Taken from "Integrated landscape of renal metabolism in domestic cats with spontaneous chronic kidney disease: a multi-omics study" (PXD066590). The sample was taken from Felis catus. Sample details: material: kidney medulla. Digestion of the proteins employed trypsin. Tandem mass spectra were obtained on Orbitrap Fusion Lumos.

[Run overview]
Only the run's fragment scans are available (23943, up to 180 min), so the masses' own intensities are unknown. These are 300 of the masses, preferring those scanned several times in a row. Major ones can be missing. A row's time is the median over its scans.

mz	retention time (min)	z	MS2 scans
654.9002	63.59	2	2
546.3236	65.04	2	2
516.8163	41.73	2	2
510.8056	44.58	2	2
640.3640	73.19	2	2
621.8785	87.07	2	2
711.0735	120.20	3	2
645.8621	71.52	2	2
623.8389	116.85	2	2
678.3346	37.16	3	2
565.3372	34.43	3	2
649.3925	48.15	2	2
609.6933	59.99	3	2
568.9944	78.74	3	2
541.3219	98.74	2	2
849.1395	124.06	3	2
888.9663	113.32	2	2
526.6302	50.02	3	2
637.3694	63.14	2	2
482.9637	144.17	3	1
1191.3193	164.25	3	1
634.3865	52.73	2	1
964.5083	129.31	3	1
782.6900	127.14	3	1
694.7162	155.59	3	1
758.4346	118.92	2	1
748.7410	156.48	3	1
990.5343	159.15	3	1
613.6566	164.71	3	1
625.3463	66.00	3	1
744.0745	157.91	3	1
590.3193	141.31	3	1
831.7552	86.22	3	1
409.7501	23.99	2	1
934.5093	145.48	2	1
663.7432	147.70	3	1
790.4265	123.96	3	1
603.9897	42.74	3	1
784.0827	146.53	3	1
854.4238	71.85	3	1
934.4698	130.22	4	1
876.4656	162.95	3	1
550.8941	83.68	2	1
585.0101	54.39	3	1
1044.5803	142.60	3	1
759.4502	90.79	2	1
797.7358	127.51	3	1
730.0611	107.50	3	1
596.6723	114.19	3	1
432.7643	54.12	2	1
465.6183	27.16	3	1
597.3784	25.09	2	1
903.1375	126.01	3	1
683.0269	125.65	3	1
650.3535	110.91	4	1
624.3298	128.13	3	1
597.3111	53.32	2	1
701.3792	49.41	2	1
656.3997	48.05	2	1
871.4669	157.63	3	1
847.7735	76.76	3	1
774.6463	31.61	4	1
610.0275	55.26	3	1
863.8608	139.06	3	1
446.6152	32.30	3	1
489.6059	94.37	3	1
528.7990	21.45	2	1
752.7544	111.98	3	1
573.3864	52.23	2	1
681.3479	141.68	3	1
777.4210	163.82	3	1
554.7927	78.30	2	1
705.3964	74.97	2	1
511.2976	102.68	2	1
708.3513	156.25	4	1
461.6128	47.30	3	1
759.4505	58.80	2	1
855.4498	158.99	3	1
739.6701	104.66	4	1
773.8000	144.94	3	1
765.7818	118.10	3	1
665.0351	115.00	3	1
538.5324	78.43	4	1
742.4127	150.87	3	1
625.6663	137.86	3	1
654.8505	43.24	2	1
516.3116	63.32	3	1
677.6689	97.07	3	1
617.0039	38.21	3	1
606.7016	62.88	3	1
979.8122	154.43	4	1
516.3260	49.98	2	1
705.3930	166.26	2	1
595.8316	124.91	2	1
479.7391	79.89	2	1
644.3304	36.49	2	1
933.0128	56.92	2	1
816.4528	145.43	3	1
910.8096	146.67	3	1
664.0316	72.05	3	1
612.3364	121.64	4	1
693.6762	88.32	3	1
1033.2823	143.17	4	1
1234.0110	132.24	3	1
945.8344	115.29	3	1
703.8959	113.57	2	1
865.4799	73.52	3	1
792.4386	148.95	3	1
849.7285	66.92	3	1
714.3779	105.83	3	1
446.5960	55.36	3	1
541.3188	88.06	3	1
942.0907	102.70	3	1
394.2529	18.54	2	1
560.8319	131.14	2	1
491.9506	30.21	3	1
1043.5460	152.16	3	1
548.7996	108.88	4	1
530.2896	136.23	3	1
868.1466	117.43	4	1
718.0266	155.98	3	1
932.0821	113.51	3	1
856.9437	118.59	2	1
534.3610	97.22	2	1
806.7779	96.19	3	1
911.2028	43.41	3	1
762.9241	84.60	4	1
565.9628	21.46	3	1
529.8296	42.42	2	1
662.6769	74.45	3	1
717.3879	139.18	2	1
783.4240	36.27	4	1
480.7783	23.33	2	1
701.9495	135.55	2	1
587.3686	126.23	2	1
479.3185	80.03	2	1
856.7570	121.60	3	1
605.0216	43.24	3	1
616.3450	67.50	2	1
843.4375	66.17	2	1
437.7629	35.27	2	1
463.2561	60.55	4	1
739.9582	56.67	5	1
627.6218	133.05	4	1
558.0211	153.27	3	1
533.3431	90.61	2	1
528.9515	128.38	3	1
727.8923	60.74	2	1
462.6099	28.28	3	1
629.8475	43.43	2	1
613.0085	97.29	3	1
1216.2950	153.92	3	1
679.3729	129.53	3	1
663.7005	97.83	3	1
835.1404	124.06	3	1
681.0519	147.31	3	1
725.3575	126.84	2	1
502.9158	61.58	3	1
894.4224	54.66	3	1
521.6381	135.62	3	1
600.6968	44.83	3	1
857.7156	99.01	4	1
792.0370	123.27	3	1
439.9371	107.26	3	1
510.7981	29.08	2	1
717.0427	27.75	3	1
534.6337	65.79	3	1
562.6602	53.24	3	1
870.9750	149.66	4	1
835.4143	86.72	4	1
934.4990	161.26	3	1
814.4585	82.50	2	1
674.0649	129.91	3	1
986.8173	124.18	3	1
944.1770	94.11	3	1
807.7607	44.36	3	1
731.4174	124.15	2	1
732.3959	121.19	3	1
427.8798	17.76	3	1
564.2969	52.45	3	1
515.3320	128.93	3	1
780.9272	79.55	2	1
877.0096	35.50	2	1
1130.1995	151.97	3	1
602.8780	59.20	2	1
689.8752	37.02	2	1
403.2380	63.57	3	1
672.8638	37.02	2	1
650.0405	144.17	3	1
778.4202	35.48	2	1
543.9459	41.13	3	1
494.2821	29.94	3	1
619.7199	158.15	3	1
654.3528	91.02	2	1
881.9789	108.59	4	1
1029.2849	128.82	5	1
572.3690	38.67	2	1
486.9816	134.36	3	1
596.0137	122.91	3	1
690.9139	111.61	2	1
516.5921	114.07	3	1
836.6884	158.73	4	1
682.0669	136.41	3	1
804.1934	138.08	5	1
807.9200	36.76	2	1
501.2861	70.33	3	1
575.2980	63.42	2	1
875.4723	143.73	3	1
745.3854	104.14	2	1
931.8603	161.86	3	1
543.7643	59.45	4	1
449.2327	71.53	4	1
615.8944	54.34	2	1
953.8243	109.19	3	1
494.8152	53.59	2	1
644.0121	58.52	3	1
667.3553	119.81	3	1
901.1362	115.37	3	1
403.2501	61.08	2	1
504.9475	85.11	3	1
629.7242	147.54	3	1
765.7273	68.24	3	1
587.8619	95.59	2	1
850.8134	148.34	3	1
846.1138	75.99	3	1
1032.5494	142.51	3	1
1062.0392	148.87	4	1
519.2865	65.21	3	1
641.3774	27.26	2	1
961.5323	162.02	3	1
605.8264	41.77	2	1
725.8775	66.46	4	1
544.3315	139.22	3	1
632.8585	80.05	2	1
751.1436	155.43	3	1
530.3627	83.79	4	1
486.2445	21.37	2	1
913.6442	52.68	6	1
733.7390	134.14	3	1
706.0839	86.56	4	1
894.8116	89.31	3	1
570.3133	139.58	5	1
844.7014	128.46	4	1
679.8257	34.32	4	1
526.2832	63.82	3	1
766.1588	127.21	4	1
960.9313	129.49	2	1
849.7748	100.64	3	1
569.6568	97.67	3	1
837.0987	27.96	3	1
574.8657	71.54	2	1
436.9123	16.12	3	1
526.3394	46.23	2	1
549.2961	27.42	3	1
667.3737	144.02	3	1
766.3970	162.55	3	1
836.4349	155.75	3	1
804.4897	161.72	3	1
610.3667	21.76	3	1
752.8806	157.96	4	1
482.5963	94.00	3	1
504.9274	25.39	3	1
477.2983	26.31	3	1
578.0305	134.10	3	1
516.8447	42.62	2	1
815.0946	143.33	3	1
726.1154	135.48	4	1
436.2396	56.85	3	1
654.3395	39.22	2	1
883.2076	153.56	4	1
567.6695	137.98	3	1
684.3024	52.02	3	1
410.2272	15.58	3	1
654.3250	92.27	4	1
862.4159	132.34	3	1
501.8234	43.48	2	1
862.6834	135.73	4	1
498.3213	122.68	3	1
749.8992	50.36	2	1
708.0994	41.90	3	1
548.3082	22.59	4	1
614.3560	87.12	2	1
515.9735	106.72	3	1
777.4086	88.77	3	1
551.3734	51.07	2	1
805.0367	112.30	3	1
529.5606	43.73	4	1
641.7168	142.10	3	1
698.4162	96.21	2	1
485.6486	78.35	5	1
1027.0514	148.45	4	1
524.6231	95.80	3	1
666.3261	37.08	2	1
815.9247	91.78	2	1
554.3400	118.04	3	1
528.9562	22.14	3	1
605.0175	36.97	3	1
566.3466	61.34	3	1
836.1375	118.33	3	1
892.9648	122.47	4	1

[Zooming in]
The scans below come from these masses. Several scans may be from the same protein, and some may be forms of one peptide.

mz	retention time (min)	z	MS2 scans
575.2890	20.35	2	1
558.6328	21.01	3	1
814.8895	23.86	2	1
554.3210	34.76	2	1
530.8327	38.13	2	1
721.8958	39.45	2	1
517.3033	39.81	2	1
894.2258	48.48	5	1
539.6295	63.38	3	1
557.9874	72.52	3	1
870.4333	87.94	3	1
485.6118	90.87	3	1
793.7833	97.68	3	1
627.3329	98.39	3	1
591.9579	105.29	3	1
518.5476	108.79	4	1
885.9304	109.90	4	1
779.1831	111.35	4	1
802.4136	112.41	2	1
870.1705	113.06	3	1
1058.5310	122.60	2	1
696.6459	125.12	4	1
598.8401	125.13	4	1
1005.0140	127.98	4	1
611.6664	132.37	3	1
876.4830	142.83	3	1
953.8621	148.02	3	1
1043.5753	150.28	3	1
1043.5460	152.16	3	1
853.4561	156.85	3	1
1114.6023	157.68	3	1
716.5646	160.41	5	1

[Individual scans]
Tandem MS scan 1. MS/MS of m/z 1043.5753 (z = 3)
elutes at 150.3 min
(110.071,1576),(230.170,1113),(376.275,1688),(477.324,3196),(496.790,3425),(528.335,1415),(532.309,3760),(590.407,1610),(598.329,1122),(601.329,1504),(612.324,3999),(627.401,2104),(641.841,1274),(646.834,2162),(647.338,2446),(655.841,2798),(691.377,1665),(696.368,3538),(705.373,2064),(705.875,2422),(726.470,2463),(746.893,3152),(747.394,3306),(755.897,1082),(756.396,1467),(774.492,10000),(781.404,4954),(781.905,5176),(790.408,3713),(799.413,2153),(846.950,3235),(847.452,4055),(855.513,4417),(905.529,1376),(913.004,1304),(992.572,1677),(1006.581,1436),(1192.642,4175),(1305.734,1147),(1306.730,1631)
Best match: [TMT6plex]-GLQVVEHAC[Carbamidomethyl]SVTSLLLGETMPSITK[TMT6plex]
Estimated probability: 0.99
From: methylmalonate-semialdehyde dehydrogenase (CoA acylating) (ALDH6A1, A0ABI8AAA9)
Peak annotations:
110.071,H immonium
230.170,cleaved tag
376.275,y1
477.324,y2
496.790,b7²⁺
528.335,b3
532.309,b8²⁺
590.407,y3
612.324,b9²⁺
627.401,b4
646.834,b10-H2O²⁺
647.338,b10-H2O²⁺ 13C
655.841,b10²⁺
696.368,b11-H2O²⁺
705.373,b11²⁺
705.875,b11²⁺ 13C
726.470,b5
746.893,b12-H2O²⁺
747.394,b12-H2O²⁺ 13C
755.897,b12²⁺
756.396,b12²⁺ 13C
774.492,y5
790.408,b13-H2O²⁺
799.413,b13²⁺
846.950,b14-H2O²⁺
847.452,b14-H2O²⁺ 13C
855.513,b6
905.529,y6
992.572,b7
1006.581,y7
1192.642,y9
1305.734,y10
1306.730,y10 13C

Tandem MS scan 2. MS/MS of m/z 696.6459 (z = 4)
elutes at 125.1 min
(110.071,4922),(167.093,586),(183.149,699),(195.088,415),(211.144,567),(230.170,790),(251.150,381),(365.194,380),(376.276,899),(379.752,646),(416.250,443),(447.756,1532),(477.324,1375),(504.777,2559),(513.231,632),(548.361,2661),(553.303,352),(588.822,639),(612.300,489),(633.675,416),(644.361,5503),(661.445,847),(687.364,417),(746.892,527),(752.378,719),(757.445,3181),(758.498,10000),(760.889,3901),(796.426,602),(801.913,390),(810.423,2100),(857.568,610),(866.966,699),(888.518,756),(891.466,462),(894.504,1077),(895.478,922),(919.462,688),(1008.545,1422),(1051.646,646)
Best match: [TMT6plex]-WIDIHNPATNEVIGHVPLATK[TMT6plex]
Estimated probability: 0.99
From: methylmalonate-semialdehyde dehydrogenase (CoA acylating) (ALDH6A1, A0ABI8AAA9)
Peak annotations:
110.071,H immonium
167.093,internal GH-CO
183.149,internal PL-CO
195.088,internal GH
211.144,internal PL
230.170,cleaved tag
251.150,internal IH
365.194,internal IHN
376.276,y1
379.752,y5²⁺
416.250,b1
447.756,b5²⁺
477.324,y2
504.777,b6²⁺
513.231,internal PATNE
548.361,y3
553.303,b7²⁺
588.822,b8²⁺
612.300,internal PATNEV
644.361,b3
661.445,y4
687.364,b10-H2O²⁺
752.378,b11-NH3²⁺
757.445,b4
758.498,y5
760.889,b11²⁺
801.913,b12-NH3²⁺
810.423,b12²⁺
857.568,y6
866.966,b13²⁺
888.518,y15²⁺
894.504,b5
895.478,b14²⁺
1008.545,b6
1051.646,y8

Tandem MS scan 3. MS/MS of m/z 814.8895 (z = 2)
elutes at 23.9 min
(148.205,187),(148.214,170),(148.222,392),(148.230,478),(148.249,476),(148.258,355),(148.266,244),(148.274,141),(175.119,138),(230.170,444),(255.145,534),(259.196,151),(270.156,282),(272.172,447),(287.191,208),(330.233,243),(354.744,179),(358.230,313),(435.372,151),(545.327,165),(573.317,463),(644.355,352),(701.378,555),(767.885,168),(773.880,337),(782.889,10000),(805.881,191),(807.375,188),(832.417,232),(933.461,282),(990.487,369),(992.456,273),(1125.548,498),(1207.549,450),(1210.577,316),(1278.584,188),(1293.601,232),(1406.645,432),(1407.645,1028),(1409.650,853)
Best match: [TMT6plex]-GASQAGMTGYGM[Oxidation]PR
Estimated probability: 0.99
From: Transgelin (TAGLN2, A0ABI7XMM5)
Peak annotations:
175.119,y1
230.170,cleaved tag
255.145,y2-NH3
259.196,a1
272.172,y2
287.191,b1
330.233,a2
358.230,b2
545.327,a4
573.317,b4
644.355,b5
701.378,b6
782.889,precursor-CH4SO²⁺
805.881,precursor-H2O²⁺
832.417,b7
933.461,b8
990.487,b9
992.456,y10-CH4SO
1207.549,y12-CH4SO
1210.577,b11
1278.584,y13-CH4SO
1293.601,b12-CH4SO

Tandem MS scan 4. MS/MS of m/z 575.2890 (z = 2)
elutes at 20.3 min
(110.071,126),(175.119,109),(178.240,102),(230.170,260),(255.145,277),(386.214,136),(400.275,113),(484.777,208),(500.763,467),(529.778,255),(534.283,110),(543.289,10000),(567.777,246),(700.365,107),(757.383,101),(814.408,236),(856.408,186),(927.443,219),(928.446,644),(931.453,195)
Best match: [TMT6plex]-GLC[Carbamidomethyl]GM[Oxidation]GGPR
Estimated probability: 0.90
From: DDAH family member 2, ADMA-independent (DDAH2, A0ABI7Y225)
Peak annotations:
175.119,y1
230.170,cleaved tag
255.145,y2-NH3
386.214,y4
400.275,b2
543.289,precursor-CH4SO²⁺
700.365,b5-CH4SO
757.383,b6-CH4SO
814.408,b7-CH4SO

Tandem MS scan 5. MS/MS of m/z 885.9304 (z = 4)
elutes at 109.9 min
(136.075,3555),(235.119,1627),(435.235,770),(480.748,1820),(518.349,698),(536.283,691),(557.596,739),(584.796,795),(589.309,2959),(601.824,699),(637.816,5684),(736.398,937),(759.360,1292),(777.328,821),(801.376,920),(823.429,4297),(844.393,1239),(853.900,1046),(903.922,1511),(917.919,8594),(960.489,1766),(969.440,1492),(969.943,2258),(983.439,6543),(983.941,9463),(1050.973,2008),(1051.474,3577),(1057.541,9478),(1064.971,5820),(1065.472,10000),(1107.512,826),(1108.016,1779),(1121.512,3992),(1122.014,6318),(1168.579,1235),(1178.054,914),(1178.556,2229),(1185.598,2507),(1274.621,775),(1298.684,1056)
Best match: [TMT6plex]-EC[Carbamidomethyl]EEIIRN[Deamidated]GGETSEMYLIQPHSSITPYR isolated at M+1
Estimated probability: 0.90
From: Fibrinogen beta chain (FGB, A0ABI7Z0Z5)
Peak annotations:
136.075,Y immonium
235.119,internal PH
435.235,y3
480.748,y8²⁺
536.283,y4
584.796,y10-NH3²⁺
637.816,b8²⁺
736.398,y6
759.360,b11²⁺
777.328,b4
801.376,b12-NH3²⁺
823.429,y7
844.393,b13-H2O²⁺
917.919,b14²⁺
960.489,y8
983.439,b15²⁺
983.941,b15²⁺ 13C
1057.541,y9
1064.971,b16²⁺
1065.472,b16²⁺ 13C
1121.512,b17²⁺
1122.014,b17²⁺ 13C
1168.579,y10-NH3
1178.054,b18²⁺
1178.556,b18²⁺ 13C
1185.598,y10
1274.621,b8
1298.684,y11

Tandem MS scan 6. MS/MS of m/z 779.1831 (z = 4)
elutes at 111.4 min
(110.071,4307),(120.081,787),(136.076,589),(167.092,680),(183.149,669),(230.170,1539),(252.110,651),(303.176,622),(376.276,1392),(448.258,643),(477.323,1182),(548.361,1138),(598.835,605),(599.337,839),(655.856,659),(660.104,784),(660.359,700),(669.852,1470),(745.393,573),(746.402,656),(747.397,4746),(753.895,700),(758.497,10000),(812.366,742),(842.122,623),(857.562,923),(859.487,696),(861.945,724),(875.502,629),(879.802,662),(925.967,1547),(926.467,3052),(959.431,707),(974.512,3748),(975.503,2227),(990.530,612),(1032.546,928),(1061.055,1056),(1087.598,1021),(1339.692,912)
Against scan 2, the neutral mass is about 330.15 Da heavier. Shared peaks include scan 2's y1, y2, y3, y5 and y6. Shifted by that mass, divided by the ion's charge: scan 2's b1 to 746.402 (b4 here), b3 to 974.512 (b6 here), b4 to 1087.598 (b7 here), b6²⁺ to 669.852 (b9²⁺ here), b8²⁺ to 753.895 (b11²⁺ here).
Best match: SDK[TMT6plex]WIDIHNPATNEVIGHVPLATK[TMT6plex]
Estimated probability: 0.99
From: methylmalonate-semialdehyde dehydrogenase (CoA acylating) (ALDH6A1, A0ABI8AAA9)
Peak annotations:
110.071,H immonium
230.170,cleaved tag
252.110,internal HN
376.276,y1
477.323,y2
548.361,y3
669.852,b9²⁺
746.402,b4
753.895,b11²⁺
758.497,y5
857.562,y6
859.487,b5
879.802,b22³⁺
925.967,b14²⁺
926.467,b14²⁺ 13C
974.512,b6
975.503,b15²⁺
1087.598,b7

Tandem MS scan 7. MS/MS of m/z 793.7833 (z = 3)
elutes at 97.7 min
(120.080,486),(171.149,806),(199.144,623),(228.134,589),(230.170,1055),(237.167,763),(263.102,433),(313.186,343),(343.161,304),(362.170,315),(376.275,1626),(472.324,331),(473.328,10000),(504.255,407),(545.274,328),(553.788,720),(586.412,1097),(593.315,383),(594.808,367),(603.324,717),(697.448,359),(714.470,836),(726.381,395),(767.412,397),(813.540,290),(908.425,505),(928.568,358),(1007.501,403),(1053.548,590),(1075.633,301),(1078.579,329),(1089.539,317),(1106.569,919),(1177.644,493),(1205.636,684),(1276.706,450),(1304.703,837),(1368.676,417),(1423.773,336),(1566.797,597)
Best match: VVNNSPRPQNVVFDVQIPK[TMT6plex]
Estimated probability: 0.99
From: Inter-alpha-trypsin inhibitor heavy chain 2 (ITIH2, A0ABI7Y5K4)
Peak annotations:
120.080,F immonium
171.149,a2
199.144,b2
228.134,internal VQ
230.170,cleaved tag
237.167,y2²⁺
263.102,internal FD
313.186,b3
343.161,internal DVQ
362.170,internal VFD
376.275,y1
473.328,y2
545.274,b10-NH3²⁺
553.788,b10²⁺
586.412,y3
593.315,internal PRPQN
594.808,b11-NH3²⁺
603.324,b11²⁺
697.448,y4-NH3
714.470,y4
767.412,b7
813.540,y5
928.568,y6
1075.633,y7
1078.579,a10
1089.539,b10-NH3
1106.569,b10
1177.644,a11
1205.636,b11
1276.706,a12
1304.703,b12
1566.797,b14

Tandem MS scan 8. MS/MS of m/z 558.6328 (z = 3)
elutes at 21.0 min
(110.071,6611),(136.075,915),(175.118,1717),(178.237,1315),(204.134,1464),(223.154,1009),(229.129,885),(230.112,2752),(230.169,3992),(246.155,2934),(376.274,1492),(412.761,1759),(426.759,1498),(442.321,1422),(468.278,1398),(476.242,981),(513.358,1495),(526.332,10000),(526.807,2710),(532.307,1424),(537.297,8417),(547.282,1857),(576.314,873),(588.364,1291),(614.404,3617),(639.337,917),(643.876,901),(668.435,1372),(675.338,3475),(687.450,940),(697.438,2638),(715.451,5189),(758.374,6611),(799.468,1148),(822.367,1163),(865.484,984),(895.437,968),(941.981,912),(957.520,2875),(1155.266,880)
Best match: [TMT6plex]-VLATTHM[Oxidation]QATEAR
Estimated probability: 0.99
From: Aminopeptidase N (ANPEP, P79171)
Peak annotations:
110.071,H immonium
175.118,y1
229.129,y2-NH3
230.112,y4-NH3²⁺
230.169,cleaved tag
246.155,y2
426.759,b6²⁺
442.321,b2
476.242,y4
513.358,b3
537.297,precursor-CH4SO³⁺
547.282,y5
614.404,b4
675.338,y6
697.438,b5-H2O
715.451,b5
758.374,y7-CH4SO
822.367,y7
895.437,y8-CH4SO

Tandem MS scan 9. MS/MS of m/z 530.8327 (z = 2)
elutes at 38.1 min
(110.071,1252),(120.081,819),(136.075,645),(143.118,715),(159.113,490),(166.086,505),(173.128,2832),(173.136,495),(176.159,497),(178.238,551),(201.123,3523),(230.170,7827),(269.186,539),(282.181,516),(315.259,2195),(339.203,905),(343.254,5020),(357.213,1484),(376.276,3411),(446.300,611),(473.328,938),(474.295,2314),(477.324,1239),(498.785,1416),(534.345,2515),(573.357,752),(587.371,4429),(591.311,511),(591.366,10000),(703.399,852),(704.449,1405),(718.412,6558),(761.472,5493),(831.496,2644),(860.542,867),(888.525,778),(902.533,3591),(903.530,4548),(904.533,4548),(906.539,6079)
Best match: SLVGLGGTK[TMT6plex]
Estimated probability: 0.99
From: Keratin, type II cytoskeletal 2 epidermal (KRT2, P35908, Homo sapiens) (or a close relative), a common contaminant
Peak annotations:
173.128,a2
201.123,b2
230.170,cleaved tag
282.181,b3-H2O
339.203,b4-H2O
357.213,b4
376.276,y1
477.324,y2
534.345,y3
573.357,y4-H2O
591.366,y4
704.449,y5
761.472,y6
860.542,y7

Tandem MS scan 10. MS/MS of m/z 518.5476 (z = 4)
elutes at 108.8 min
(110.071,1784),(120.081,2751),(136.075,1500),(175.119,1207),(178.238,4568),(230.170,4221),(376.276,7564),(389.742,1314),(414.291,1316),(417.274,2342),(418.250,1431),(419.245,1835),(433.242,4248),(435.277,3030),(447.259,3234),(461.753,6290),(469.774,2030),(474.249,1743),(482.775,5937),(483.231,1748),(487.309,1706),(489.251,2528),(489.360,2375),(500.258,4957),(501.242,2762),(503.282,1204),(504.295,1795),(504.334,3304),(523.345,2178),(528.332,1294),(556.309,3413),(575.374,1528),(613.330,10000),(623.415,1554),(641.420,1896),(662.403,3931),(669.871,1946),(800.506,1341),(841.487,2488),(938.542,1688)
Best match: [TMT6plex]-AQVIHDAFNLASAQK[TMT6plex]
Estimated probability: 0.99
From: Aminopeptidase N (ANPEP, P79171)
Peak annotations:
110.071,H immonium
120.081,F immonium
230.170,cleaved tag
376.276,y1
389.742,b5²⁺
447.259,b6²⁺
482.775,b7²⁺
487.309,y2-NH3
504.334,y2
528.332,b3
556.309,b8²⁺
575.374,y3
613.330,b9²⁺
623.415,b4-H2O
641.420,b4
662.403,y4
669.871,b10²⁺

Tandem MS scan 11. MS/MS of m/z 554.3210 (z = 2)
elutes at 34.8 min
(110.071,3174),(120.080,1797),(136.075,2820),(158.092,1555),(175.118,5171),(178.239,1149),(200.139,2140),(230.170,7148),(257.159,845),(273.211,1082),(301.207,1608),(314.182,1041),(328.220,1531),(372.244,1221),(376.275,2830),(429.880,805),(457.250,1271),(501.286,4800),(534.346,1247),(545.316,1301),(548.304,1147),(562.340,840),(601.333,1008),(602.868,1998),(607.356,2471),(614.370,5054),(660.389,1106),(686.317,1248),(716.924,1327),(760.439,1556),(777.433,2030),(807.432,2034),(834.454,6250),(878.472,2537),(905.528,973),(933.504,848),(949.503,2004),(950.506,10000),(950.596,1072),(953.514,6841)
Best match: [TMT6plex]-AAEIYGVR
Estimated probability: 0.99
From: a variant or close relative of Transgelin (TAGLN2, A0ABI7XMM5)
Peak annotations:
136.075,Y immonium
158.092,y1-NH3
175.118,y1
230.170,cleaved tag
257.159,y2-NH3
273.211,a1
301.207,b1
314.182,y3-NH3
372.244,b2
501.286,b3
545.316,precursor-H2O²⁺
607.356,y5
614.370,b4
777.433,b5
807.432,y7
834.454,b6

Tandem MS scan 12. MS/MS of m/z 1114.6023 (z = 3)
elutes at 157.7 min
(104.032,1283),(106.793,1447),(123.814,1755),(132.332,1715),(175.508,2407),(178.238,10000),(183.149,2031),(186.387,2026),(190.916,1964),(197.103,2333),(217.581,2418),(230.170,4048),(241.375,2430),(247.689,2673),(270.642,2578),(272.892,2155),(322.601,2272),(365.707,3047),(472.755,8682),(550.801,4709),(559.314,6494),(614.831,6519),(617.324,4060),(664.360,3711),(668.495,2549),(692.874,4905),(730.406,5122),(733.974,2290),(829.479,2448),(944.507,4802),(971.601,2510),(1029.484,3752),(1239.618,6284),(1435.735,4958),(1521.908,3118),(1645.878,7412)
Best match: [TMT6plex]-YSHLVDVGQVGVNVPIPVPLPMFSFTGSR
Estimated probability: 0.90
From: methylmalonate-semialdehyde dehydrogenase (CoA acylating) (ALDH6A1, A0ABI8AAA9)
Peak annotations:
230.170,cleaved tag
365.707,b4²⁺
472.755,b6²⁺
550.801,b8²⁺
614.831,b9²⁺
617.324,b3
664.360,b10²⁺
692.874,b11²⁺
730.406,b4
829.479,b5
944.507,b6
1029.484,y9
1239.618,y11
1435.735,y13
1645.878,y15

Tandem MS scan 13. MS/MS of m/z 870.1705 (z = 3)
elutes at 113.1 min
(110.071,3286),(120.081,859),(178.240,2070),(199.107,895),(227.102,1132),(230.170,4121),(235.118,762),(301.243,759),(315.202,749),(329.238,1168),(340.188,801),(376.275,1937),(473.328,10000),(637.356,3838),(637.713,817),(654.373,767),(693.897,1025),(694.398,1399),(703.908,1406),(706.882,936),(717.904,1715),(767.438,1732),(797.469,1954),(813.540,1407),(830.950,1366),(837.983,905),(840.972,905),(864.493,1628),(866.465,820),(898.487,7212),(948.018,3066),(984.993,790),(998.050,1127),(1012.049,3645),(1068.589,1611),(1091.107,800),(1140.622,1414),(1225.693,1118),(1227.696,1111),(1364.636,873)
Relative to scan 7, this peptide measures about 229.16 Da heavier. Shared peaks include that scan's y1, y2 and y5. Shifted by that mass, divided by the ion's charge: that scan's b11²⁺ to 717.904.
Best match: [TMT6plex]-VVNNSPRPQNVVFDVQIPK[TMT6plex]
Estimated probability: 0.99
From: Inter-alpha-trypsin inhibitor heavy chain 2 (ITIH2, A0ABI7Y5K4)
Peak annotations:
120.081,F immonium
230.170,cleaved tag
301.243,a1
329.238,b1
376.275,y1
473.328,y2
717.904,b11²⁺
767.438,b12²⁺
813.540,y5
840.972,b13²⁺
864.493,precursor-NH3³⁺
898.487,b14²⁺
948.018,b15²⁺
1012.049,b16²⁺
1068.589,b17²⁺
1091.107,y17²⁺

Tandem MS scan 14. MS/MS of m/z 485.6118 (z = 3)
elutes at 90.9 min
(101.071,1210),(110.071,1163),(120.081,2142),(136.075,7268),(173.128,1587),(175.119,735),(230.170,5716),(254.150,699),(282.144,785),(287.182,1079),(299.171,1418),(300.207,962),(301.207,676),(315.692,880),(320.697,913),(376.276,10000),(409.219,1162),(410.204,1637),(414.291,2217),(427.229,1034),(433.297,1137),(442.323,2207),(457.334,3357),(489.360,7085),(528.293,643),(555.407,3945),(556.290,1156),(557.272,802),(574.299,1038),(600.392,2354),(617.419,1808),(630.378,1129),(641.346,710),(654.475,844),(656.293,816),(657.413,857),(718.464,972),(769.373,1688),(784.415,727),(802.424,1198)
Best match: QGIQFYTQLK[TMT6plex]
Estimated probability: 0.99
From: methylmalonate-semialdehyde dehydrogenase (CoA acylating) (ALDH6A1, A0ABI8AAA9)
Peak annotations:
101.071,a1
120.081,F immonium
136.075,Y immonium
230.170,cleaved tag
282.144,b3-NH3
299.171,b3
376.276,y1
409.219,b4-H2O
410.204,b4-NH3
427.229,b4
489.360,y2
556.290,b5-H2O
557.272,b5-NH3
574.299,b5
600.392,y3-NH3
617.419,y3
718.464,y4

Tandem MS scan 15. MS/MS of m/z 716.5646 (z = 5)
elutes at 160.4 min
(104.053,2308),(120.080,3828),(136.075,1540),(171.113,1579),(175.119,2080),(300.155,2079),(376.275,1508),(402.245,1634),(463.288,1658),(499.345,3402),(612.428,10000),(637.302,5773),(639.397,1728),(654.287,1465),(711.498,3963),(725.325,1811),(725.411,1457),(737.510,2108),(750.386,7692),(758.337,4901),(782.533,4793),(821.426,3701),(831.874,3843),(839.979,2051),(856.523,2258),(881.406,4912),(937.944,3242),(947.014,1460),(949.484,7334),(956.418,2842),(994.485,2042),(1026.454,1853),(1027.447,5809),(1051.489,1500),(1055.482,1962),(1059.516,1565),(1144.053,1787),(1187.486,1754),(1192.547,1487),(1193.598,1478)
Best match: [TMT6plex]-YDELAQMLVGLELLVFAHDHVGHGQSEGER
Estimated probability: 0.99
From: Serine aminopeptidase S33 domain-containing protein (MGLL, A0ABI7WSU9)
Peak annotations:
104.053,M immonium
120.080,F immonium
136.075,Y immonium
171.113,internal GL
175.119,y1
300.155,internal GLE
637.302,b3
654.287,y12²⁺
750.386,b4
758.337,y14²⁺
821.426,b5
831.874,y15²⁺
881.406,y16²⁺
937.944,y17²⁺
949.484,b6
956.418,y9
994.485,y18²⁺
1055.482,y10
1144.053,y21²⁺
1192.547,y11
1193.598,b8

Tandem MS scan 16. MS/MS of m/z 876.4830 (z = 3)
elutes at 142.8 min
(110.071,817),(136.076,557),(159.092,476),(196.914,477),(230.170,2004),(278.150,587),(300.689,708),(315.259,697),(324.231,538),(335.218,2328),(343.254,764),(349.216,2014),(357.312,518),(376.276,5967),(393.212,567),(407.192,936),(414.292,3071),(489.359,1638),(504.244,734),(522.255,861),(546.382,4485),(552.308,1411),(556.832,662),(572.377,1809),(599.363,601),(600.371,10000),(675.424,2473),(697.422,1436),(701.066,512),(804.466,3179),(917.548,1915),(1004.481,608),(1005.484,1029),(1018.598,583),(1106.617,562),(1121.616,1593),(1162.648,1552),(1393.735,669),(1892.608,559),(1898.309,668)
Best match: [TMT6plex]-IAWPPPTELGSSGSTLEEGIK[TMT6plex]
Estimated probability: 0.99
From: LIM zinc-binding domain-containing protein (LIMA1, A0ABI8ABU0)
Peak annotations:
159.092,W immonium
230.170,cleaved tag
315.259,a1
343.254,b1
376.276,y1
393.212,internal PPPT
414.292,b2
489.359,y2
522.255,internal PPPTE
546.382,y3
572.377,a3
600.371,b3
675.424,y4
697.422,b4
804.466,y5
917.548,y6
1018.598,y7
1121.616,b8
1162.648,y9
1393.735,y12

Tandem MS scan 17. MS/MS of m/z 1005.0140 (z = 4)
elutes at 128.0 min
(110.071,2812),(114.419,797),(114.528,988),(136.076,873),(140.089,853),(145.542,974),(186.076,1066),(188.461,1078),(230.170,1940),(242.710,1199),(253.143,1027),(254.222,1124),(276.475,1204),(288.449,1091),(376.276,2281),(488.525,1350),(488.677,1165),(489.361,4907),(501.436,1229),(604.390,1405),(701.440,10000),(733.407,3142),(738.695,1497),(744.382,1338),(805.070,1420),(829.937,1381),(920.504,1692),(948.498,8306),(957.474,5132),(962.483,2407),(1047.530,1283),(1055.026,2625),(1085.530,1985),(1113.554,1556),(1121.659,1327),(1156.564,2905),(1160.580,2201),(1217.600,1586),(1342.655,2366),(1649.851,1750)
Best match: [TMT6plex]-LFQDSGAPDGTLNIIHGQHEAVNFIC[Carbamidomethyl]DHPDIK[TMT6plex]
Estimated probability: 0.90
From: methylmalonate-semialdehyde dehydrogenase (CoA acylating) (ALDH6A1, A0ABI8AAA9)
Peak annotations:
110.071,H immonium
230.170,cleaved tag
376.276,y1
489.361,y2
604.390,y3
701.440,y4
733.407,b4
744.382,y10²⁺
920.504,a7
948.498,b7
962.483,y14²⁺
1055.026,y16²⁺
1113.554,y7
1160.580,b9
1217.600,b10

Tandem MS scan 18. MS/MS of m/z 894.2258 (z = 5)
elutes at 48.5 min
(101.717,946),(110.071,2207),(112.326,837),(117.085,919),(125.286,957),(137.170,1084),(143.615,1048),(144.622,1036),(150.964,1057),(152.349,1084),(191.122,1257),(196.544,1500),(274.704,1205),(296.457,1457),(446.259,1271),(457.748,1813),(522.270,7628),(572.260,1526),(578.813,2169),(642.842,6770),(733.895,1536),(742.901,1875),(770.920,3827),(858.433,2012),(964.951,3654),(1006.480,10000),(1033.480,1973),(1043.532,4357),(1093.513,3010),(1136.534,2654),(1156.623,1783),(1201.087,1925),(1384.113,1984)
Best match: [TMT6plex]-REDAAAAEIQLSSQSPMEEQHPDALSSQHSPSTQTESTR isolated at M+1
Estimated probability: 0.90
From: LIM domain 7 (LMO7, A0ABI7W0H4)
Peak annotations:
110.071,H immonium
457.748,b7²⁺
522.270,b8²⁺
578.813,b9²⁺
642.842,b10²⁺
733.895,b12-H2O²⁺
742.901,b12²⁺
964.951,y18²⁺
1006.480,y9
1033.480,y19²⁺
1043.532,b8
1093.513,y10
1156.623,b9
1201.087,b20²⁺
1384.113,y25²⁺

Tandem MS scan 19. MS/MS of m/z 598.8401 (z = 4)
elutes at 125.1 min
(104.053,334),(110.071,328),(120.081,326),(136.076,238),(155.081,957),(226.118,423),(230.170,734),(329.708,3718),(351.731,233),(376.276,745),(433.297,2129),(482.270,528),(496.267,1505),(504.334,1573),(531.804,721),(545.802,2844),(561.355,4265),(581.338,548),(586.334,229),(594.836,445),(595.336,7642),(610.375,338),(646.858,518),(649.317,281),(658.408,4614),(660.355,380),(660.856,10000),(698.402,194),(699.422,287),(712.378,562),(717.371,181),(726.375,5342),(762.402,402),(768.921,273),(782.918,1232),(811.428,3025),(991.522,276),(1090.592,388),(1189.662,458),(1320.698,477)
Best match: [TMT6plex]-K[TMT6plex]DC[Carbamidomethyl]EVVMMIGLPGAGK[TMT6plex]
Estimated probability: 0.99
From: Uncharacterized protein (HNRNPU, A0ABI7WM29)
Peak annotations:
104.053,M immonium
155.081,internal PG
226.118,internal PGA
230.170,cleaved tag
329.708,y5²⁺
351.731,b2²⁺
376.276,y1
433.297,y2
496.267,b4²⁺
504.334,y3
545.802,b5²⁺
561.355,y4
586.334,b6-H2O²⁺
595.336,b6²⁺
658.408,y5
660.856,b7²⁺
717.371,b8-H2O²⁺
726.375,b8²⁺
782.918,b9²⁺
811.428,b10²⁺
991.522,b4
1090.592,b5
1189.662,b6
1320.698,b7

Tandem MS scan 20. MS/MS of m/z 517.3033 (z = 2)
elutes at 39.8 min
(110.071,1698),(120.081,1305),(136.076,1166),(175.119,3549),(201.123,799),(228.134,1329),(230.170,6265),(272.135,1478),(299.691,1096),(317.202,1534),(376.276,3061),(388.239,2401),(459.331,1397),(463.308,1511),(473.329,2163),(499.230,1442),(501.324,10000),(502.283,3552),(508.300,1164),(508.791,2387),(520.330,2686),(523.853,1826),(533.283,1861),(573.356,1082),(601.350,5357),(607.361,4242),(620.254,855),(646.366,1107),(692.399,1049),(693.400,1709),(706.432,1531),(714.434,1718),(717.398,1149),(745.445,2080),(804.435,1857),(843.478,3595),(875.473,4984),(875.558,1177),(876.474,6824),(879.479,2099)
Best match: [TMT6plex]-SALPFNR
Estimated probability: 0.98
From: LIM domain 7 (LMO7, A0ABI7W0H4)
Peak annotations:
120.081,F immonium
175.119,y1
230.170,cleaved tag
272.135,y2-NH3
317.202,b1
388.239,b2
473.329,a3
501.324,b3
508.300,precursor-H2O²⁺
508.791,precursor-NH3²⁺
533.283,y4
646.366,y5
717.398,y6
745.445,b5

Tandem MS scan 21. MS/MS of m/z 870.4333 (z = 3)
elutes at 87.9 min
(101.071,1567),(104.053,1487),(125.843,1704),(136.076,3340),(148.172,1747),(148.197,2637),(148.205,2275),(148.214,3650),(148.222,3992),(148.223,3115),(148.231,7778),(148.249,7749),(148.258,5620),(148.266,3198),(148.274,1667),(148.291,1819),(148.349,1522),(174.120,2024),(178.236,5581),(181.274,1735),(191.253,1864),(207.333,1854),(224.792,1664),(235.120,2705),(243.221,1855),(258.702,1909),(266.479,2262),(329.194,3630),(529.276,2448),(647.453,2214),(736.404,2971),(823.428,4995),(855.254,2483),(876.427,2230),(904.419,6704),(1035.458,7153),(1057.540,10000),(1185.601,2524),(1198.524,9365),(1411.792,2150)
Best match: [TMT6plex]-NGGETSEMYLIQPHSSITPYR
Estimated probability: 0.90
From: Fibrinogen beta chain (FGB, A0ABI7Z0Z5)
Peak annotations:
101.071,Q immonium
104.053,M immonium
136.076,Y immonium
529.276,y9²⁺
736.404,y6
823.428,y7
876.427,a7
904.419,b7
1035.458,b8
1057.540,y9
1185.601,y10
1198.524,b9

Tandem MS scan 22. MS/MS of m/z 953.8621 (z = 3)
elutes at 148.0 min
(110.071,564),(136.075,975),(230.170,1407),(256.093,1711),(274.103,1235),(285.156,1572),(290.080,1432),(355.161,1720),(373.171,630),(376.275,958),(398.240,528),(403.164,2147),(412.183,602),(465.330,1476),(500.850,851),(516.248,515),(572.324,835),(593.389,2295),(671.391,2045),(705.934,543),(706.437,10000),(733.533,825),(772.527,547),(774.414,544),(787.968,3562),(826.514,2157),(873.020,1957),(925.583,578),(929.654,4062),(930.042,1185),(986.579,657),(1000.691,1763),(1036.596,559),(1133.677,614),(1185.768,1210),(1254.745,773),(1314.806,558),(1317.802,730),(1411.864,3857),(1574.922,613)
Best match: DGTVLC[Carbamidomethyl]ELINGLYPEGQAPVK[TMT6plex]K[TMT6plex]
Estimated probability: 0.99
From: Transgelin (TAGLN2, A0ABI7XMM5)
Peak annotations:
136.075,Y immonium
230.170,cleaved tag
256.093,b3-H2O
274.103,b3
285.156,internal ING
290.080,internal C[Carbamidomethyl]E
355.161,b4-H2O
373.171,b4
376.275,y1
398.240,internal LING
403.164,internal LC[Carbamidomethyl]E
412.183,internal PEGQ
465.330,y4²⁺
500.850,y5²⁺
516.248,internal LC[Carbamidomethyl]EL
593.389,y7²⁺
706.437,y9²⁺
733.533,y2
787.968,y10²⁺
873.020,y12²⁺
929.654,y4
930.042,y13²⁺
986.579,y14²⁺
1000.691,y5
1185.768,y7
1314.806,y8
1411.864,y9
1574.922,y10

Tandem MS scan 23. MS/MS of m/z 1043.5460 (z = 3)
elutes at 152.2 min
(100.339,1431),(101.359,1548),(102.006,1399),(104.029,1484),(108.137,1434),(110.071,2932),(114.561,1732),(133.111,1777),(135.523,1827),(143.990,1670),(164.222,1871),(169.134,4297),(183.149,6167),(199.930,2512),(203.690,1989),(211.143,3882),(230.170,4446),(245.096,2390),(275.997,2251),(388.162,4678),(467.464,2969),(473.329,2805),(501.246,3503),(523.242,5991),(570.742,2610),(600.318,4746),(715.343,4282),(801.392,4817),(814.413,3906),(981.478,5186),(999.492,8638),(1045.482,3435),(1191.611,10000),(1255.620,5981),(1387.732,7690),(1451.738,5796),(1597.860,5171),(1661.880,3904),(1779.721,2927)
Best match: YSHLVDVGQVGVNVPIPVPLPM[Oxidation]FSFTGSR
Estimated probability: 0.85
From: methylmalonate-semialdehyde dehydrogenase (CoA acylating) (ALDH6A1, A0ABI8AAA9)
Peak annotations:
110.071,H immonium
183.149,internal PI-CO
211.143,internal PI
245.096,internal PM[Oxidation]
388.162,b3
501.246,b4
523.242,y9²⁺
600.318,b5
715.343,b6
801.392,y7
814.413,b7
981.478,b9-H2O
999.492,b9
1045.482,y9
1191.611,y11-CH4SO
1255.620,y11
1451.738,y13
1661.880,y15

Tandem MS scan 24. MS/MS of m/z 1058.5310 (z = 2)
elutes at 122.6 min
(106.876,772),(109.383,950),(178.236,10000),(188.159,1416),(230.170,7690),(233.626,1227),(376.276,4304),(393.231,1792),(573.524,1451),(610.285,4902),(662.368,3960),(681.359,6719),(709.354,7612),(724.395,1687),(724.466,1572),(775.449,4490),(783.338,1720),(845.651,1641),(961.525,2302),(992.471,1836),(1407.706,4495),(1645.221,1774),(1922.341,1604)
Best match: [TMT6plex]-YC[Carbamidomethyl]GVPGEYWLGNDK[TMT6plex]
Estimated probability: 0.99
From: Fibrinogen beta chain (FGB, A0ABI7Z0Z5)
Peak annotations:
230.170,cleaved tag
376.276,y1
393.231,b1
610.285,b3
662.368,y4
681.359,a4
709.354,b4
775.449,y5
961.525,y6
992.471,b7
1407.706,y10

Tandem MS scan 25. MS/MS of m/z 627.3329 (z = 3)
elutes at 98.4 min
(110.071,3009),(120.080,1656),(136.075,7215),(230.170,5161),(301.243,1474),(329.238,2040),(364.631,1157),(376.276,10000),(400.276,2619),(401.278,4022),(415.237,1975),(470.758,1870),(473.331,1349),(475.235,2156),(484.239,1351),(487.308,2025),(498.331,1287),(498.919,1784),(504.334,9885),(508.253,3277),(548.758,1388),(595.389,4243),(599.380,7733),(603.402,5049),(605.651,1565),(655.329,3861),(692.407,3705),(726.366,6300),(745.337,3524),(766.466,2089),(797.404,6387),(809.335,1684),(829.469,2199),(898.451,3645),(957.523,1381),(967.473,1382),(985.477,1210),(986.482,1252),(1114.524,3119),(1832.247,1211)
Best match: [TMT6plex]-YFDAATSEYVQK[TMT6plex]
Estimated probability: 0.99
From: Fructose-1,6-bisphosphatase isozyme 2 (FBP2, A0ABI7WG32)
Peak annotations:
120.080,F immonium
136.075,Y immonium
230.170,cleaved tag
376.276,y1
487.308,y2-NH3
504.334,y2
603.402,y3
655.329,b3
726.366,b4
766.466,y4
797.404,b5
898.451,b6
967.473,b7-H2O
985.477,b7
986.482,b7 13C
1114.524,b8

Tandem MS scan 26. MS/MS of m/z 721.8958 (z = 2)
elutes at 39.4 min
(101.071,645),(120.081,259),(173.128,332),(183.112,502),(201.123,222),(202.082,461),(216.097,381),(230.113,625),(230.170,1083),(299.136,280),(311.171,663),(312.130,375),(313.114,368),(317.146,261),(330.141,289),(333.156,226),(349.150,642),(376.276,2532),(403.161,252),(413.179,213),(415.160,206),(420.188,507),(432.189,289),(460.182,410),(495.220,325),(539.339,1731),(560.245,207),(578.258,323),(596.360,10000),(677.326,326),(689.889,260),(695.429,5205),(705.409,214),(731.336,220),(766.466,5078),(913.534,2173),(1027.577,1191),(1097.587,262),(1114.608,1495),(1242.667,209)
Best match: VTQSNFAVGYK[TMT6plex]
Estimated probability: 0.99
From: Non-selective voltage-gated ion channel VDAC1 (VDAC2, A0ABI8A0Q6)
Peak annotations:
101.071,Q immonium
120.081,F immonium
173.128,a2
183.112,b2-H2O
201.123,b2
202.082,internal SN
216.097,internal QS
230.113,internal TQ
230.170,cleaved tag
299.136,internal TQS-H2O
311.171,b3-H2O
312.130,internal QSN-H2O
317.146,internal TQS
330.141,internal QSN
333.156,internal NFA
349.150,internal SNF
376.276,y1
420.188,internal SNFA
539.339,y2
596.360,y3
677.326,b6
695.429,y4
731.336,b7-NH3
766.466,y5
913.534,y6
1027.577,y7
1097.587,y8-NH3
1114.608,y8
1242.667,y9

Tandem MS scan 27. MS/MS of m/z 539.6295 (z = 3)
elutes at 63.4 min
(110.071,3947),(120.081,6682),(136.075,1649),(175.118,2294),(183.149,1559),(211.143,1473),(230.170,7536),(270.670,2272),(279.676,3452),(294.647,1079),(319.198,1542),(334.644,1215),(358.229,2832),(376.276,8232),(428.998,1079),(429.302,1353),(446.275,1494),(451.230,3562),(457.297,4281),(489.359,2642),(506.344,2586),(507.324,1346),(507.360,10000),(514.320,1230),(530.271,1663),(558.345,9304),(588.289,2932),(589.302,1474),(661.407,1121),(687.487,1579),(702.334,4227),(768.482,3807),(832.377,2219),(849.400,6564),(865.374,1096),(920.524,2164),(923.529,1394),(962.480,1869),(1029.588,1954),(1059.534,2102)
Best match: [TMT6plex]-QVTPLFNHFER
Estimated probability: 0.99
From: Aminopeptidase N (ANPEP, P79171)
Peak annotations:
110.071,H immonium
120.081,F immonium
175.118,y1
183.149,internal PL-CO
211.143,internal PL
230.170,cleaved tag
294.647,y4²⁺
358.229,b1
429.302,a2
451.230,y3
457.297,b2
530.271,y8²⁺
558.345,b3
588.289,y4
702.334,y5
768.482,b5
832.377,y6-NH3
849.400,y6
962.480,y7
1029.588,b7
1059.534,y8

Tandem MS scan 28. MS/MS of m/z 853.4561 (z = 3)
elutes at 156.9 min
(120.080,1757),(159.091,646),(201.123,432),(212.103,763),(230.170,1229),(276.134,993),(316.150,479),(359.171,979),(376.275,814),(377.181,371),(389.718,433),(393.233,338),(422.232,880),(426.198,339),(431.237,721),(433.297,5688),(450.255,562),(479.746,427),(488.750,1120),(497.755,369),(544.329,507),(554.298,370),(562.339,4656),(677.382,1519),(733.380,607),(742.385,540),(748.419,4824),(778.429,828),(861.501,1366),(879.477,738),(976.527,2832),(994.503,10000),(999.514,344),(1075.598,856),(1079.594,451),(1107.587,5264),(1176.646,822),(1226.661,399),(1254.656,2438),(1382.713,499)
Best match: [TMT6plex]-YGINTTDIFQTVDLWEGK[TMT6plex]
Estimated probability: 0.99
From: Transgelin (TAGLN2, A0ABI7XMM5)
Peak annotations:
120.080,F immonium
159.091,W immonium
201.123,internal TV
230.170,cleaved tag
276.134,internal FQ
316.150,internal TVD
359.171,internal FQT-H2O
376.275,y1
377.181,internal FQT
393.233,b1
433.297,y2
450.255,b2
544.329,y3-H2O
562.339,y3
677.382,b4
748.419,y4
778.429,b5
861.501,y5
879.477,b6
976.527,y6
994.503,b7
1075.598,y7
1079.594,a8
1107.587,b8
1176.646,y8
1226.661,a9
1254.656,b9
1382.713,b10

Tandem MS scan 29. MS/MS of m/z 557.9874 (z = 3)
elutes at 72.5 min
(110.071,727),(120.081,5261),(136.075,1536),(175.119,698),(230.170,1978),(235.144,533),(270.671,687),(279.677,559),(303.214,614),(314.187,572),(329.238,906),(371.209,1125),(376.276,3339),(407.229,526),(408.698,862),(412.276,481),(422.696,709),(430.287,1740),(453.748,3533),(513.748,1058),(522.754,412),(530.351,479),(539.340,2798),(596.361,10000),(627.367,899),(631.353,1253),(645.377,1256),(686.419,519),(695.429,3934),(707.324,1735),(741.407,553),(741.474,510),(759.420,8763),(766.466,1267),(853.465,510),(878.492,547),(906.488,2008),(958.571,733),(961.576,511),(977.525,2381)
Relative to scan 26, the neutral mass is about 229.16 Da heavier. Recurring here: that scan's y1, y2, y3, y4 and y5. Shifted by that mass: that scan's b2 to 430.287, b6 to 906.488.
Best match: [TMT6plex]-VTQSNFAVGYK[TMT6plex]
Estimated probability: 0.99
From: Non-selective voltage-gated ion channel VDAC1 (VDAC2, A0ABI8A0Q6)
Peak annotations:
120.081,F immonium
136.075,Y immonium
230.170,cleaved tag
329.238,b1
376.276,y1
412.276,b2-H2O
430.287,b2
530.351,a3
539.340,y2
596.361,y3
627.367,b4-H2O
645.377,b4
695.429,y4
741.407,b5-H2O
759.420,b5
766.466,y5
878.492,a6
906.488,b6
977.525,b7

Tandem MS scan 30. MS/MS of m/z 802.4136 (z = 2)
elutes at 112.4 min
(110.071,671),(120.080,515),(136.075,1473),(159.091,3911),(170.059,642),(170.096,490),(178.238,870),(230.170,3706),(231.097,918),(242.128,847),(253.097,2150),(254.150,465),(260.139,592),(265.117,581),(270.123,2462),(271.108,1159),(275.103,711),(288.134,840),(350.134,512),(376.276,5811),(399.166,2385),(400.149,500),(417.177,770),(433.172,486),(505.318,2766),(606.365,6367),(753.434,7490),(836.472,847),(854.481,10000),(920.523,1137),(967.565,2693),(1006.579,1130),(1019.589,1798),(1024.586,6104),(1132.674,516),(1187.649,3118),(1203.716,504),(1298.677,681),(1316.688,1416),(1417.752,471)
Best match: WTEYGLTFTEK[TMT6plex]
Estimated probability: 0.99
From: Non-selective voltage-gated ion channel VDAC1 (VDAC2, A0ABI8A0Q6)
Peak annotations:
120.080,F immonium
136.075,Y immonium
159.091,W immonium
230.170,cleaved tag
231.097,internal TE
260.139,a2
270.123,b2-H2O
288.134,b2
350.134,internal EYG
376.276,y1
399.166,b3-H2O
417.177,b3
505.318,y2
606.365,y3
753.434,y4
836.472,y5-H2O
854.481,y5
967.565,y6
1006.579,y7-H2O
1024.586,y7
1187.649,y8
1298.677,y9-H2O
1316.688,y9
1417.752,y10

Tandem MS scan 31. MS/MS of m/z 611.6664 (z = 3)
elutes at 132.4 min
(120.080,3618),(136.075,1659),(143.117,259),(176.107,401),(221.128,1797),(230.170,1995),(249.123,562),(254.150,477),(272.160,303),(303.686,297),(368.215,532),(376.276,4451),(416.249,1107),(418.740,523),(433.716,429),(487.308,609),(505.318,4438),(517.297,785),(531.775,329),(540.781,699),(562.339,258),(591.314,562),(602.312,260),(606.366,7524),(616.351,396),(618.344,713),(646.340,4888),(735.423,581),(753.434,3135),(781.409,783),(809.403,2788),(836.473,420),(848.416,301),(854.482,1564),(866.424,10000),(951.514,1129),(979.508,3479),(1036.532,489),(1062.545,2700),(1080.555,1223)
Relative to scan 30, this peptide measures about 229.16 Da heavier. The peaks in common include that scan's y1, y2, y3, y4 and y5. Shifted by that mass: scan 30's b2 to 517.297, b3 to 646.340.
Best match: [TMT6plex]-WTEYGLTFTEK[TMT6plex]
Estimated probability: 0.99
From: Non-selective voltage-gated ion channel VDAC1 (VDAC2, A0ABI8A0Q6)
Peak annotations:
120.080,F immonium
136.075,Y immonium
221.128,internal TF-CO
230.170,cleaved tag
249.123,internal TF
254.150,internal GLT-H2O
272.160,internal GLT
303.686,y3²⁺
368.215,y4-H2O²⁺
376.276,y1
416.249,b1
418.740,y5-H2O²⁺
487.308,y2-H2O
505.318,y2
517.297,b2
606.366,y3
618.344,a3
646.340,b3
735.423,y4-H2O
753.434,y4
781.409,a4
809.403,b4
836.473,y5-H2O
848.416,b5-H2O
854.482,y5
866.424,b5
951.514,a6
979.508,b6
1062.545,b7-H2O
1080.555,b7

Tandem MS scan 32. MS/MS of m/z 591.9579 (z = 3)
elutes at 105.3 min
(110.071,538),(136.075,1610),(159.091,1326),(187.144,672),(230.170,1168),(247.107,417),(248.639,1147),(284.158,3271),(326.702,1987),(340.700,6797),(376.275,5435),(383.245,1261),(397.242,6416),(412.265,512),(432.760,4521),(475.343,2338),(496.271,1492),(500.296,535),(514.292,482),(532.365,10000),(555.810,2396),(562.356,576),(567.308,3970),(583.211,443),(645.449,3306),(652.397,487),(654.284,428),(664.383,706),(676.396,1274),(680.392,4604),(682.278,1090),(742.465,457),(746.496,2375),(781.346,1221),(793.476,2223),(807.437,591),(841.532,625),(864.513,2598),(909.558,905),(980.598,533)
Best match: HGTDDGVVWMNWK[TMT6plex]
Estimated probability: 0.99
From: Fibrinogen beta chain (FGB, A0ABI7Z0Z5)
Peak annotations:
110.071,H immonium
159.091,W immonium
230.170,cleaved tag
376.275,y1
562.356,y2
583.211,b6
654.284,a7
676.396,y3
682.278,b7
781.346,b8
807.437,y4

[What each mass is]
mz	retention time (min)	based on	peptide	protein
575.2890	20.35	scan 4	[TMT6plex]-GLC[Carbamidomethyl]GM[Oxidation]GGPR	DDAH2
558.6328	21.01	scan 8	[TMT6plex]-VLATTHM[Oxidation]QATEAR	ANPEP
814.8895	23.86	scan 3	[TMT6plex]-GASQAGMTGYGM[Oxidation]PR	TAGLN2
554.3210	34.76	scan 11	[TMT6plex]-AAEIYGVR	a variant or close relative of TAGLN2
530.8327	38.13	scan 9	SLVGLGGTK[TMT6plex]	KRT2 of Homo sapiens (or a close relative), a contaminant
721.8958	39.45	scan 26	VTQSNFAVGYK[TMT6plex]	VDAC2
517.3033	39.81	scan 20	[TMT6plex]-SALPFNR	LMO7
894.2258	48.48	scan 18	[TMT6plex]-REDAAAAEIQLSSQSPMEEQHPDALSSQHSPSTQTESTR isolated at M+1	LMO7
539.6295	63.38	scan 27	[TMT6plex]-QVTPLFNHFER	ANPEP
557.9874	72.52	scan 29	[TMT6plex]-VTQSNFAVGYK[TMT6plex]	VDAC2
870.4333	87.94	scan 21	[TMT6plex]-NGGETSEMYLIQPHSSITPYR	FGB
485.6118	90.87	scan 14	QGIQFYTQLK[TMT6plex]	ALDH6A1
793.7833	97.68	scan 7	VVNNSPRPQNVVFDVQIPK[TMT6plex]	ITIH2
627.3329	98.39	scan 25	[TMT6plex]-YFDAATSEYVQK[TMT6plex]	FBP2
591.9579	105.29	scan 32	HGTDDGVVWMNWK[TMT6plex]	FGB
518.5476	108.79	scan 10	[TMT6plex]-AQVIHDAFNLASAQK[TMT6plex]	ANPEP
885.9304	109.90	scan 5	[TMT6plex]-EC[Carbamidomethyl]EEIIRN[Deamidated]GGETSEMYLIQPHSSITPYR isolated at M+1	FGB
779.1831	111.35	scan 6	SDK[TMT6plex]WIDIHNPATNEVIGHVPLATK[TMT6plex]	ALDH6A1
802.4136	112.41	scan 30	WTEYGLTFTEK[TMT6plex]	VDAC2
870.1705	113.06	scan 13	[TMT6plex]-VVNNSPRPQNVVFDVQIPK[TMT6plex]	ITIH2
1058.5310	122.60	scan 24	[TMT6plex]-YC[Carbamidomethyl]GVPGEYWLGNDK[TMT6plex]	FGB
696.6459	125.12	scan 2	[TMT6plex]-WIDIHNPATNEVIGHVPLATK[TMT6plex]	ALDH6A1
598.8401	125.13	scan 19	[TMT6plex]-K[TMT6plex]DC[Carbamidomethyl]EVVMMIGLPGAGK[TMT6plex]	HNRNPU
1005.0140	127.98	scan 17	[TMT6plex]-LFQDSGAPDGTLNIIHGQHEAVNFIC[Carbamidomethyl]DHPDIK[TMT6plex]	ALDH6A1
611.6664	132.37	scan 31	[TMT6plex]-WTEYGLTFTEK[TMT6plex]	VDAC2
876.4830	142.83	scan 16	[TMT6plex]-IAWPPPTELGSSGSTLEEGIK[TMT6plex]	LIMA1
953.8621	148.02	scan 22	DGTVLC[Carbamidomethyl]ELINGLYPEGQAPVK[TMT6plex]K[TMT6plex]	TAGLN2
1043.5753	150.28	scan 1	[TMT6plex]-GLQVVEHAC[Carbamidomethyl]SVTSLLLGETMPSITK[TMT6plex]	ALDH6A1
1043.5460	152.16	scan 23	YSHLVDVGQVGVNVPIPVPLPM[Oxidation]FSFTGSR	ALDH6A1
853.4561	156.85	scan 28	[TMT6plex]-YGINTTDIFQTVDLWEGK[TMT6plex]	TAGLN2
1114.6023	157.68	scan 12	[TMT6plex]-YSHLVDVGQVGVNVPIPVPLPMFSFTGSR	ALDH6A1
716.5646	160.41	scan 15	[TMT6plex]-YDELAQMLVGLELLVFAHDHVGHGQSEGER	MGLL

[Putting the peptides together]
- Scans 1, 2, 6, 12, 14, 17 and 23: 6 peptides of methylmalonate-semialdehyde dehydrogenase (CoA acylating) (ALDH6A1, A0ABI8AAA9). These scans cover residues 88-111, 176-200, 259-290, 495-523 and 536-545 of its 570 residues.
- Scans 3, 11, 22 and 28: 4 peptides of Transgelin (TAGLN2, A0ABI7XMM5) or of its close relatives.
- Scans 5, 21, 24 and 32: 4 peptides of Fibrinogen beta chain (FGB, A0ABI7Z0Z5). These scans cover residues 280-307, 355-368 and 499-511 of its 531 residues.
- Scans 8, 10 and 27: 3 peptides of Aminopeptidase N (ANPEP, P79171). These scans cover residues 205-217, 660-674 and 726-736 of its 967 residues.
- Scans 18 and 20: 2 peptides of LIM domain 7 (LMO7, A0ABI7W0H4). These scans cover residues 251-257 and 797-835 of its 1633 residues.
- Scans 26, 29, 30 and 31: 2 peptides of Non-selective voltage-gated ion channel VDAC1 (VDAC2, A0ABI8A0Q6). These scans cover residues 140-150 and 240-250 of its 359 residues.